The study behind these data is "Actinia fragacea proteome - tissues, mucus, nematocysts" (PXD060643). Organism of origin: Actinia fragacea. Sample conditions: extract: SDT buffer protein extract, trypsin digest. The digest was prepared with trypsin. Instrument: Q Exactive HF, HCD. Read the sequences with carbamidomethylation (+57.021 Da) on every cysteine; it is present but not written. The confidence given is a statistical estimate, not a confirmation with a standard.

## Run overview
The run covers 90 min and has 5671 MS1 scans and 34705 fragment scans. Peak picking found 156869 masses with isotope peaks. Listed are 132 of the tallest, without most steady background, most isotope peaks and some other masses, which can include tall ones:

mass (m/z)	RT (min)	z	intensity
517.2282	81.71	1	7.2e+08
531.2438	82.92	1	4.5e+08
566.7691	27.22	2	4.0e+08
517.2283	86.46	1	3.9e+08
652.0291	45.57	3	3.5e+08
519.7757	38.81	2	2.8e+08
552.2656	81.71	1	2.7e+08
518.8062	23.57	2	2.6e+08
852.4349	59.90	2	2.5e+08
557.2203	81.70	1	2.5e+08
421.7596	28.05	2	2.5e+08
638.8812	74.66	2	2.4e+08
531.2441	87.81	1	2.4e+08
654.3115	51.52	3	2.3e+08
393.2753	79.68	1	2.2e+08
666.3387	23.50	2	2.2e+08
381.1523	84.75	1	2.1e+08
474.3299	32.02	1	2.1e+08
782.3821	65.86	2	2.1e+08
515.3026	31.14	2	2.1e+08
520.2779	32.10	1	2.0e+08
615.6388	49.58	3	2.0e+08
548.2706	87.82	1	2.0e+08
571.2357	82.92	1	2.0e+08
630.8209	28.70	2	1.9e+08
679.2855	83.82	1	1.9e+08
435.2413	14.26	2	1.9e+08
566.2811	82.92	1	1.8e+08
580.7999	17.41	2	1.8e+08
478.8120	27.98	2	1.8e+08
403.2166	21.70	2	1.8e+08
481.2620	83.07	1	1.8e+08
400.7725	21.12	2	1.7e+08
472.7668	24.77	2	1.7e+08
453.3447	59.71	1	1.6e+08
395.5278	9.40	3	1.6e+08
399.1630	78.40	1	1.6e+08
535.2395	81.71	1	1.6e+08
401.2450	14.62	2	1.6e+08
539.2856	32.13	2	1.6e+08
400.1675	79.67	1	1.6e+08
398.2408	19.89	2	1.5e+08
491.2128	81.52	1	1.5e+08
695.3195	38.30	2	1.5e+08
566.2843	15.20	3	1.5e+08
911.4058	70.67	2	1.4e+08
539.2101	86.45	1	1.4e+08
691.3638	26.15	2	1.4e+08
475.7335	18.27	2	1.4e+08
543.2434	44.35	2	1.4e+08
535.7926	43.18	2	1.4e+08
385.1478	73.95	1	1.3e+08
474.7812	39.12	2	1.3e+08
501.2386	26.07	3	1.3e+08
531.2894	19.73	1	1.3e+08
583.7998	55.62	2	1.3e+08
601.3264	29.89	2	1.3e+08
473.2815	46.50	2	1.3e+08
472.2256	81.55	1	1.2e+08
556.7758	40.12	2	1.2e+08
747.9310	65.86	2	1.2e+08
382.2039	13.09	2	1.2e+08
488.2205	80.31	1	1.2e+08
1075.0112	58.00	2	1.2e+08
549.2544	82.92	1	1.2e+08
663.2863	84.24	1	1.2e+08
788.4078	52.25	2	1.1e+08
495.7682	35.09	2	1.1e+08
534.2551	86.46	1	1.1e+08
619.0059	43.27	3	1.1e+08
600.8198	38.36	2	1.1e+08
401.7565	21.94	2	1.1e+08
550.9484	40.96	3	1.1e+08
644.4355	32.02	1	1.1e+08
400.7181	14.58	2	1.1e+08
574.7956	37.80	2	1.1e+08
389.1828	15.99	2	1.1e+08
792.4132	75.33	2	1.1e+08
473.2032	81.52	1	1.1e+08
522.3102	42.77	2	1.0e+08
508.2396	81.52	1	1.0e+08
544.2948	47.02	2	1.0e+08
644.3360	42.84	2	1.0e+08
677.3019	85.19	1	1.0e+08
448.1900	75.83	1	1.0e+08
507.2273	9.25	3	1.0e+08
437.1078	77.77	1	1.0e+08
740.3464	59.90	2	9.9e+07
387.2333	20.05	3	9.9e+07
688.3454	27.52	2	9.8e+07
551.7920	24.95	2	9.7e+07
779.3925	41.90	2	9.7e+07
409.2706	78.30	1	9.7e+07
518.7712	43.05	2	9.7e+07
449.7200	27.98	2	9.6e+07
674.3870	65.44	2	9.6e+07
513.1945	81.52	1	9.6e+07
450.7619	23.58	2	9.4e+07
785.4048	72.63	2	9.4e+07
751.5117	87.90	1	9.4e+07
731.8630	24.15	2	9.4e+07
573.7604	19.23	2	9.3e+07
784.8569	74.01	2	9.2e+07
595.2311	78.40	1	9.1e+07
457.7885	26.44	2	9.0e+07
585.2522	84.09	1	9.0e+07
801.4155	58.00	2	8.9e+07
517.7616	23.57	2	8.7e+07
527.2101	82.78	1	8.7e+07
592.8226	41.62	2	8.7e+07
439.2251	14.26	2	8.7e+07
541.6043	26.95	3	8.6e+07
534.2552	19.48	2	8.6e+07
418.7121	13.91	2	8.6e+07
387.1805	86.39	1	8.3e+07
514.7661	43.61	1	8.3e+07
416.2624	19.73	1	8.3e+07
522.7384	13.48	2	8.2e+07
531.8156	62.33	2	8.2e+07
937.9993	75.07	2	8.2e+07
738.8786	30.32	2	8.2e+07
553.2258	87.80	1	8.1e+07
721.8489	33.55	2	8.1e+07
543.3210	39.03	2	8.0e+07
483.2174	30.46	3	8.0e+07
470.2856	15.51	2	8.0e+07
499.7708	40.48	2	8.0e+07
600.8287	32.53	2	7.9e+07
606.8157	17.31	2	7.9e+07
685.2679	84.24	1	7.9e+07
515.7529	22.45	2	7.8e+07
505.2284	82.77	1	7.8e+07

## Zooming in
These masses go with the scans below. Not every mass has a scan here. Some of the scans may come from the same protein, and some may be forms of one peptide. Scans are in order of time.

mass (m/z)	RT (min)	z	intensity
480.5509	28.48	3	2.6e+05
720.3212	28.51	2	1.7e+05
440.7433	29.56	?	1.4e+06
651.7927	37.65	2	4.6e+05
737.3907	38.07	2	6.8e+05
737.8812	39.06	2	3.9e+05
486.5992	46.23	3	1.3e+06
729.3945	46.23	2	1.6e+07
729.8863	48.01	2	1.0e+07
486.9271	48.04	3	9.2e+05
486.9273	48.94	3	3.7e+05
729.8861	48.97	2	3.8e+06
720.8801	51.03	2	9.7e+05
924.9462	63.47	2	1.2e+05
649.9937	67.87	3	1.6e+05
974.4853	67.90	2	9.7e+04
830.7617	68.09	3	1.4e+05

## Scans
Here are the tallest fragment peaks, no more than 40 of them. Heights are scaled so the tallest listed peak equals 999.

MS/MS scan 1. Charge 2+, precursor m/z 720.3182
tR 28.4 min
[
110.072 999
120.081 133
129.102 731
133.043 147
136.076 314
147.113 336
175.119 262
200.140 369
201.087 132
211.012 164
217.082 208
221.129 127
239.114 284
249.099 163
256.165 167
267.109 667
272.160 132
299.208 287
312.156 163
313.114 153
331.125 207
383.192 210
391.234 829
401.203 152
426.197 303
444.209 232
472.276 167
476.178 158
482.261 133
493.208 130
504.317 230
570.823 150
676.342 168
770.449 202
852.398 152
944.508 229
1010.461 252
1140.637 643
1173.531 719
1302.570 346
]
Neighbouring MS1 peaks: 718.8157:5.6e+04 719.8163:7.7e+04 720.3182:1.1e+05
Matches:
1. HEYSAYWEQAR | confident, 99%
Protein: Pyruvate carboxylase (LOC116302224, A0A6P8IKJ8, Actinia tenebrosa)
Matched peaks: 110.072 is imm. H; 136.076 is imm. Y; 175.119 is y1; 239.114 is a2; 249.099 is b2-H2O; 267.109 is b2; 852.398 is y6; 1010.461 is y8; 1173.531 is y9; 1302.570 is y10

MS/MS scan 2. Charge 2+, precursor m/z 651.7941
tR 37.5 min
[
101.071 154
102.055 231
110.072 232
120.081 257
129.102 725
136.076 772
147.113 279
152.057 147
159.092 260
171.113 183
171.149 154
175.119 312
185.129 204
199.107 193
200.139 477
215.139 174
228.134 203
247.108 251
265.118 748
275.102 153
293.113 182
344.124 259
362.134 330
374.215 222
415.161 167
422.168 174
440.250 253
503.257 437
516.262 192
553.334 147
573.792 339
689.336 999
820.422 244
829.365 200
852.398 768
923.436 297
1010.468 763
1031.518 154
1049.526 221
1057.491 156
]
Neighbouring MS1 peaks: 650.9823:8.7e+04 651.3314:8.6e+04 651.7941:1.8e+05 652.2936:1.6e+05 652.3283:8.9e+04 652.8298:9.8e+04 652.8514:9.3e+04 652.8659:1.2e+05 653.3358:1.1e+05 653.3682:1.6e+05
Relative to scan 1, this peptide measures about 137.05 Da lighter. Recurring here: that scan's y1, y6 and y8.
Matches:
1. EYSAYWEQAR | confident, 99%
Protein: Pyruvate carboxylase (LOC116302224, A0A6P8IKJ8, Actinia tenebrosa)
Matched peaks: 101.071 is imm. Q; 102.055 is a1; 136.076 is imm. Y; 159.092 is imm. W; 175.119 is y1; 265.118 is a2; 275.102 is b2-H2O; 293.113 is b2; 362.134 is b3-H2O; 374.215 is y3; 503.257 is y4; 689.336 is y5; 852.398 is y6; 923.436 is y7; 1010.468 is y8

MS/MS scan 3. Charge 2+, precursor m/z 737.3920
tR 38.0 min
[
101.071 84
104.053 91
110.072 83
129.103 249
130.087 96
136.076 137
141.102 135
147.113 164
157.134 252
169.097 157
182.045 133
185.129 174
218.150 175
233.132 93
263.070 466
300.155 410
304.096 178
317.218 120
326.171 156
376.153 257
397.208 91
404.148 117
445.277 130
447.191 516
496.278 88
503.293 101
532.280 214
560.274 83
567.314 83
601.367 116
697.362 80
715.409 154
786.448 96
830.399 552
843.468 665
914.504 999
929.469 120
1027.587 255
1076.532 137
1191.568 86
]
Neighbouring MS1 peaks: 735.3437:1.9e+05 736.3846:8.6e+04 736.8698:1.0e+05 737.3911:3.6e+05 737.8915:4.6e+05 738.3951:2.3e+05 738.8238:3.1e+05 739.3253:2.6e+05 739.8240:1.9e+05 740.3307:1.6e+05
Matches:
1. ALDM[Oxidation]IAGANGVQVAK | confident, 99%
Protein: Uncharacterized protein LOC116298229 (LOC116298229, A0A6P8I3P0, Actinia tenebrosa)
Matched peaks: 101.071 is imm. Q; 104.053 is imm. M; 129.103 is y1-H2O; 130.087 is y1-NH3; 147.113 is y1; 157.134 is a2; 185.129 is b2; 218.150 is y2; 263.070 is int DM[Oxidation]; 300.155 is b3; 317.218 is y3; 376.153 is int LDM[Oxidation]; 445.277 is y4; 447.191 is b4; 496.278 is b5-CH4SO; 532.280 is a5; 560.274 is b5; 567.314 is b6-CH4SO; 601.367 is y6; 715.409 is y7; 786.448 is y8; 843.468 is y9; 914.504 is y10; 1027.587 is y11

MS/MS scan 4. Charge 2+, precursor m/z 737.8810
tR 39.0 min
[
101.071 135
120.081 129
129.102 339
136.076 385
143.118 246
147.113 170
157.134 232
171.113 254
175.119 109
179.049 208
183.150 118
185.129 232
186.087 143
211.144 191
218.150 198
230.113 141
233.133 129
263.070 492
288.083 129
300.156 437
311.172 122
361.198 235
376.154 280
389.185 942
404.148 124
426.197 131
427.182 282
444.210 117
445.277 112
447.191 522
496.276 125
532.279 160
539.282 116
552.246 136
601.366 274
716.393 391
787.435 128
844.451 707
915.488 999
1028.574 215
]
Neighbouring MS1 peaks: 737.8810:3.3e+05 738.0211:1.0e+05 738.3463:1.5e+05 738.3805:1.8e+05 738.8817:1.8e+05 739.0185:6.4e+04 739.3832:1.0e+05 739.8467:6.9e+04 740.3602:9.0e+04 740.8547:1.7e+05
Relative to scan 3, this peptide measures about 0.98 Da heavier. Shared peaks include that scan's b2, b3, b4, y1, y2, y4 and y6. Shifted by that mass: that scan's y7 to 716.393, y8 to 787.435, y9 to 844.451, y10 to 915.488, y11 to 1028.574.
Matches:
1. ALDM[Oxidation]IAGAN[Deamidated]GVQVAK | confident, 99%
Protein: Uncharacterized protein LOC116298229 (LOC116298229, A0A6P8I3P0, Actinia tenebrosa)
Matched peaks: 101.071 is imm. Q; 129.102 is y1-H2O; 143.118 is int VA-CO; 147.113 is y1; 157.134 is a2; 171.113 is int VA; 185.129 is b2; 218.150 is y2; 263.070 is int DM[Oxidation]; 300.156 is b3; 376.154 is int LDM[Oxidation]; 389.185 is int M[Oxidation]IAG; 445.277 is y4; 447.191 is b4; 496.276 is b5-CH4SO; 601.366 is y6; 716.393 is y7; 787.435 is y8; 844.451 is y9; 915.488 is y10; 1028.574 is y11

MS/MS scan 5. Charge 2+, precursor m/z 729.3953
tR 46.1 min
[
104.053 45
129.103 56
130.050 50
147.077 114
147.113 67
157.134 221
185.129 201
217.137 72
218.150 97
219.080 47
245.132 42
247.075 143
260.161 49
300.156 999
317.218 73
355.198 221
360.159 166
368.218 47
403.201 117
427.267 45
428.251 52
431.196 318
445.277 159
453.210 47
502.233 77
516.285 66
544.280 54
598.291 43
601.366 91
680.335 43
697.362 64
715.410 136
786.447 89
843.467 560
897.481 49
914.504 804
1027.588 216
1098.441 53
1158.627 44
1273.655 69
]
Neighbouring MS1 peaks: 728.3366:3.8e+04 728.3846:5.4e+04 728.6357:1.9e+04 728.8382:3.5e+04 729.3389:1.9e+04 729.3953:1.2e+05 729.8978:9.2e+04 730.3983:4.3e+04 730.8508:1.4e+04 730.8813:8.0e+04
Relative to scan 3, this peptide measures about 15.99 Da lighter. The peaks in common include scan 3's y3, y4, y6, y7, y8, y9, y10 and y11. Moved by the same mass: scan 3's b4 to 431.196, b5 to 544.280.
Matches:
1. ALDMIAGANGVQVAK | confident, 99%
Protein: Uncharacterized protein LOC116298229 (LOC116298229, A0A6P8I3P0, Actinia tenebrosa)
Matched peaks: 104.053 is imm. M; 129.103 is y1-H2O; 147.113 is y1; 157.134 is a2; 185.129 is b2; 217.137 is int MI-CO; 218.150 is y2; 219.080 is int DM-CO; 245.132 is int MI; 247.075 is int DM; 300.156 is b3; 317.218 is y3; 360.159 is int LDM; 403.201 is a4; 427.267 is y4-H2O; 428.251 is y4-NH3; 431.196 is b4; 445.277 is y4; 516.285 is a5; 544.280 is b5; 601.366 is y6; 715.410 is y7; 786.447 is y8; 843.467 is y9; 897.481 is y10-NH3; 914.504 is y10; 1027.588 is y11; 1158.627 is y12; 1273.655 is y13

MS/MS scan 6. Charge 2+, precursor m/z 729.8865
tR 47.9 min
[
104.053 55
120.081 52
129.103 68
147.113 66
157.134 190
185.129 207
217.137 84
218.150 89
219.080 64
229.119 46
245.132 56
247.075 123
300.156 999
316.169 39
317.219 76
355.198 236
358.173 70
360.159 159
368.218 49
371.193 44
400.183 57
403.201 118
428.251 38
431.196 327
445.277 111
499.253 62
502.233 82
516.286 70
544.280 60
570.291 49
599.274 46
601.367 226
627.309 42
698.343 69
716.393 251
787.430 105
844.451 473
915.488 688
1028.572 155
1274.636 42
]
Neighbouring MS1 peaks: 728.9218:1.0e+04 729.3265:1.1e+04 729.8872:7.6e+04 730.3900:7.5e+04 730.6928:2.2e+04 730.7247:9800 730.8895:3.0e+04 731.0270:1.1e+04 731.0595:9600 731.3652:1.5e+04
Compared with scan 5, this peptide measures about 0.98 Da heavier. The peaks in common include that scan's b3, b4, b5, y1, y2, y3, y4 and y6. Moved by the same mass: scan 5's y7 to 716.393, y8 to 787.430, y9 to 844.451, y10 to 915.488, y11 to 1028.572.
Matches:
1. ALDMIAGAN[Deamidated]GVQVAK | confident, 99%
Protein: Uncharacterized protein LOC116298229 (LOC116298229, A0A6P8I3P0, Actinia tenebrosa)
Matched peaks: 104.053 is imm. M; 129.103 is y1-H2O; 147.113 is y1; 157.134 is a2; 185.129 is b2; 217.137 is int MI-CO; 218.150 is y2; 219.080 is int DM-CO; 229.119 is int LD; 245.132 is int MI; 247.075 is int DM; 300.156 is b3; 316.169 is int MIA; 317.219 is y3; 360.159 is int LDM; 400.183 is int N[Deamidated]GVQ; 403.201 is a4; 428.251 is y4-NH3; 431.196 is b4; 445.277 is y4; 516.286 is a5; 544.280 is b5; 601.367 is y6; 716.393 is y7; 787.430 is y8; 844.451 is y9; 915.488 is y10; 1028.572 is y11; 1274.636 is y13

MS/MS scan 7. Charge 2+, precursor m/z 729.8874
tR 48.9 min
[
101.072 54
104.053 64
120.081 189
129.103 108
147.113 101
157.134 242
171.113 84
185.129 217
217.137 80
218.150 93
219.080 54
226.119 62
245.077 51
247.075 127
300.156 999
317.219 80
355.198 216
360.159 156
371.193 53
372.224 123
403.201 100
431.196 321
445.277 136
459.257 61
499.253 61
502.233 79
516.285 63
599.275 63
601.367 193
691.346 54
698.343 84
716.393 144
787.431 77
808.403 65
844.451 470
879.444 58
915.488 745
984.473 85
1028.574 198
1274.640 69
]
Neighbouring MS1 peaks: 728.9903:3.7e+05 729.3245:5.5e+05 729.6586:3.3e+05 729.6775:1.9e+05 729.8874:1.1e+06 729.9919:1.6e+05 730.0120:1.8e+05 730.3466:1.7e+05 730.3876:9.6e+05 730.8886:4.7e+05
Same precursor as scan 6. The peaks in common include that scan's y4, y6, y7, y8, y9, y10, y11 and y13.
Matches:
1. ALDMIAGAN[Deamidated]GVQVAK | confident, 99%
Protein: Uncharacterized protein LOC116298229 (LOC116298229, A0A6P8I3P0, Actinia tenebrosa)
Matched peaks: 101.072 is imm. Q; 104.053 is imm. M; 129.103 is y1-H2O; 147.113 is y1; 157.134 is a2; 171.113 is int VA; 185.129 is b2; 218.150 is y2; 219.080 is int DM-CO; 247.075 is int DM; 300.156 is b3; 317.219 is y3; 360.159 is int LDM; 403.201 is a4; 431.196 is b4; 445.277 is y4; 601.367 is y6; 716.393 is y7; 787.431 is y8; 844.451 is y9; 915.488 is y10; 1028.574 is y11; 1274.640 is y13

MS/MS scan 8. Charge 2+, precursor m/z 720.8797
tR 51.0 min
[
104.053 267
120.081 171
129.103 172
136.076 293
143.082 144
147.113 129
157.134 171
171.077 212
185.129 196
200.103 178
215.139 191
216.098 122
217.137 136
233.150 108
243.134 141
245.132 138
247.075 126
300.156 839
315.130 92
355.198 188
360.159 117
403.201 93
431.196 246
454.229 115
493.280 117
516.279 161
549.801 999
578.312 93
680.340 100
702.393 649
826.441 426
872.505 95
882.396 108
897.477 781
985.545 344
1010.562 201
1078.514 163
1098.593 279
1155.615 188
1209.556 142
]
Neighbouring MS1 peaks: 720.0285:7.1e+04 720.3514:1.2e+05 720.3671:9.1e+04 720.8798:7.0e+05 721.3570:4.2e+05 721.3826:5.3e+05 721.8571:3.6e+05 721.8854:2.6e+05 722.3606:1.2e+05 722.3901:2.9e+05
Matches:
1. ALDMIAGAN[Ammonia-loss]GVQVAK | doubtful, 20%
2. ALDMIAGANGVQ[Ammonia-loss]VAK | doubtful, 15%
3. anything else | leaning, 65%
Positional isomers that this scan does not fully resolve.
Protein: Uncharacterized protein LOC116298229 (LOC116298229, A0A6P8I3P0, Actinia tenebrosa), if the peptide is right
Matched peaks for the first candidate: 104.053 is imm. M; 129.103 is y1-H2O; 147.113 is y1; 157.134 is a2; 185.129 is b2; 200.103 is int AGA; 300.156 is b3; 360.159 is int LDM; 403.201 is a4; 431.196 is b4; 826.441 is y9; 897.477 is y10; 1010.562 is y11

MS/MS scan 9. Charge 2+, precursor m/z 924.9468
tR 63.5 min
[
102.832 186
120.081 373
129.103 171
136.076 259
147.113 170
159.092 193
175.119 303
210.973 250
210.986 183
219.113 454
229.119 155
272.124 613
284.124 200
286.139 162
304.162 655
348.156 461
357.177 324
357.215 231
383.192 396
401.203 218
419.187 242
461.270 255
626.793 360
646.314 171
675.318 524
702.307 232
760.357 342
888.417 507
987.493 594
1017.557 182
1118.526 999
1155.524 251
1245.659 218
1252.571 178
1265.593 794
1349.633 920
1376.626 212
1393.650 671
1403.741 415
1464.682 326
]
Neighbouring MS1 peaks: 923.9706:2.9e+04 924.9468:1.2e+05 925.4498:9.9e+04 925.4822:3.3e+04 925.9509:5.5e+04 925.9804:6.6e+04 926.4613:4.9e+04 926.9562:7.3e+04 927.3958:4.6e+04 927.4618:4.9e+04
Matches:
1. VGDLAQFMVQNNLDER | confident, 99%
Protein: Pyruvate carboxylase (LOC116302224, A0A6P8IKJ8, Actinia tenebrosa)
Matched peaks: 120.081 is imm. F; 129.103 is a2; 175.119 is y1; 229.119 is int DL; 272.124 is b3; 286.139 is int GDL; 304.162 is y2; 357.177 is int GDLA; 419.187 is y3; 646.314 is y5; 760.357 is y6; 888.417 is y7; 987.493 is y8; 1118.526 is y9; 1265.593 is y10; 1376.626 is y11-NH3; 1393.650 is y11; 1464.682 is y12

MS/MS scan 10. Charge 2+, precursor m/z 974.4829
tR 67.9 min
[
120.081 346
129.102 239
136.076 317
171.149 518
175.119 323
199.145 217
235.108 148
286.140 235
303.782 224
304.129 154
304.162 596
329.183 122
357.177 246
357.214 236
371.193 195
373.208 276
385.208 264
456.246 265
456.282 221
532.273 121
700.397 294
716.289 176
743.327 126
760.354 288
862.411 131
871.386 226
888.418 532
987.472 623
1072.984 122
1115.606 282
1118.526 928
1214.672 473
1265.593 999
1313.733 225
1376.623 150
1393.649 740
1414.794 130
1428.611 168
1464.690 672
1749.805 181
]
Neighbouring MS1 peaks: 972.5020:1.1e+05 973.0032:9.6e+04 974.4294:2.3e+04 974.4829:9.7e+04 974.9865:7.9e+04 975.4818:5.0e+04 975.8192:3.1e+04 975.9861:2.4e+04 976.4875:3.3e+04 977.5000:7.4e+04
Against scan 9, the neutral mass is about 99.07 Da heavier. Shared peaks include scan 9's y1, y2, y6, y7, y9, y10, y11 and y12. Moved by the same mass: that scan's b3 to 371.193 (b4 here).
Matches:
1. VVGDLAQFMVQNNLDER | confident, 99%
Protein: Pyruvate carboxylase (LOC116302224, A0A6P8IKJ8, Actinia tenebrosa)
Matched peaks: 120.081 is imm. F; 171.149 is a2; 175.119 is y1; 199.145 is b2; 286.140 is int GDL; 304.162 is y2; 357.177 is int GDLA; 371.193 is b4; 385.208 is int VGDL; 532.273 is y4; 743.327 is y6-NH3; 760.354 is y6; 871.386 is y7-NH3; 888.418 is y7; 1118.526 is y9; 1265.593 is y10; 1376.623 is y11-NH3; 1393.649 is y11; 1464.690 is y12

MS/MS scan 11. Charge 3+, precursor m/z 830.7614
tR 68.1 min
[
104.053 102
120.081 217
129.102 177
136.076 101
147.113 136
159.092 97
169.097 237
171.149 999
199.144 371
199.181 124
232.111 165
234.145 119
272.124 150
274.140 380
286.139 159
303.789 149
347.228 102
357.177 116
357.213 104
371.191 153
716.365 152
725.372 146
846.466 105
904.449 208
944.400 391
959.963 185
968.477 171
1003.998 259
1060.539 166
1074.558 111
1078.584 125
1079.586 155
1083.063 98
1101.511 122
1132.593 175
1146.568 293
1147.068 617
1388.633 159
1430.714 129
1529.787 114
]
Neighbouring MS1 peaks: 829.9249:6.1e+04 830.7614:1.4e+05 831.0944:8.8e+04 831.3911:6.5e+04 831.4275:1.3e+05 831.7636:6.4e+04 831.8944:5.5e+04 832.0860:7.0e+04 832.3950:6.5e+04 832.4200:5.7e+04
Compared with scan 10, this peptide measures about 542.31 Da heavier. Shared peaks include that scan's b2 and b4. Moved by the same mass: that scan's y2 to 846.466 (y7 here), y7 to 1430.714 (y12 here).
Matches:
1. VVGDLAQFMVQNNLDERDVLSK | confident, 99%
Protein: Pyruvate carboxylase (LOC116302224, A0A6P8IKJ8, Actinia tenebrosa)
Matched peaks: 104.053 is imm. M; 120.081 is imm. F; 129.102 is y1-H2O; 147.113 is y1; 171.149 is a2; 199.144 is b2; 234.145 is y2; 272.124 is int VGD; 286.139 is int GDL; 347.228 is y3; 357.177 is int GDLA; 371.191 is b4; 846.466 is y7; 904.449 is y15²⁺; 959.963 is y16-NH3²⁺; 968.477 is y16²⁺; 1003.998 is y17²⁺; 1060.539 is b10; 1074.558 is y9; 1146.568 is y20²⁺; 1147.068 is y20²⁺ M+1; 1430.714 is y12; 1529.787 is b14

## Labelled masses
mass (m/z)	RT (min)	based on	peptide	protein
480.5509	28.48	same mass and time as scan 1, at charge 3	HEYSAYWEQAR	Pyruvate carboxylase (A0A6P8IKJ8)
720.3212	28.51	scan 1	HEYSAYWEQAR	Pyruvate carboxylase (A0A6P8IKJ8)
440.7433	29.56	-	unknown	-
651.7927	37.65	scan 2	EYSAYWEQAR	Pyruvate carboxylase (A0A6P8IKJ8)
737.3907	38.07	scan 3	ALDM[Oxidation]IAGANGVQVAK	Uncharacterized protein LOC116298229 (A0A6P8I3P0)
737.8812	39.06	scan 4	ALDM[Oxidation]IAGAN[Deamidated]GVQVAK	Uncharacterized protein LOC116298229 (A0A6P8I3P0)
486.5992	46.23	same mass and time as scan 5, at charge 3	ALDMIAGANGVQVAK	Uncharacterized protein LOC116298229 (A0A6P8I3P0)
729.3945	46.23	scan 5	ALDMIAGANGVQVAK	Uncharacterized protein LOC116298229 (A0A6P8I3P0)
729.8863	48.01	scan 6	ALDMIAGAN[Deamidated]GVQVAK	Uncharacterized protein LOC116298229 (A0A6P8I3P0)
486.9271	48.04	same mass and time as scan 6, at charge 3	ALDMIAGAN[Deamidated]GVQVAK	Uncharacterized protein LOC116298229 (A0A6P8I3P0)
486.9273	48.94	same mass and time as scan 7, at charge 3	ALDMIAGAN[Deamidated]GVQVAK	Uncharacterized protein LOC116298229 (A0A6P8I3P0)
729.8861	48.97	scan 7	ALDMIAGAN[Deamidated]GVQVAK	Uncharacterized protein LOC116298229 (A0A6P8I3P0)
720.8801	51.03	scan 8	ALDMIAGAN[Ammonia-loss]GVQVAK (only a guess)	Uncharacterized protein LOC116298229 (A0A6P8I3P0), if the peptide is right
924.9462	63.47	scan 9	VGDLAQFMVQNNLDER	Pyruvate carboxylase (A0A6P8IKJ8)
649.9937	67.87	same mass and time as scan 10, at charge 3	VVGDLAQFMVQNNLDER	Pyruvate carboxylase (A0A6P8IKJ8)
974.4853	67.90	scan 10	VVGDLAQFMVQNNLDER	Pyruvate carboxylase (A0A6P8IKJ8)
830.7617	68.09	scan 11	VVGDLAQFMVQNNLDERDVLSK	Pyruvate carboxylase (A0A6P8IKJ8)

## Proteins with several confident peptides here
- Scans 1, 2, 9, 10 and 11: 5 peptides of Pyruvate carboxylase (LOC116302224, A0A6P8IKJ8, Actinia tenebrosa). These scans cover residues 847-857 and 928-949 of its 1197 residues.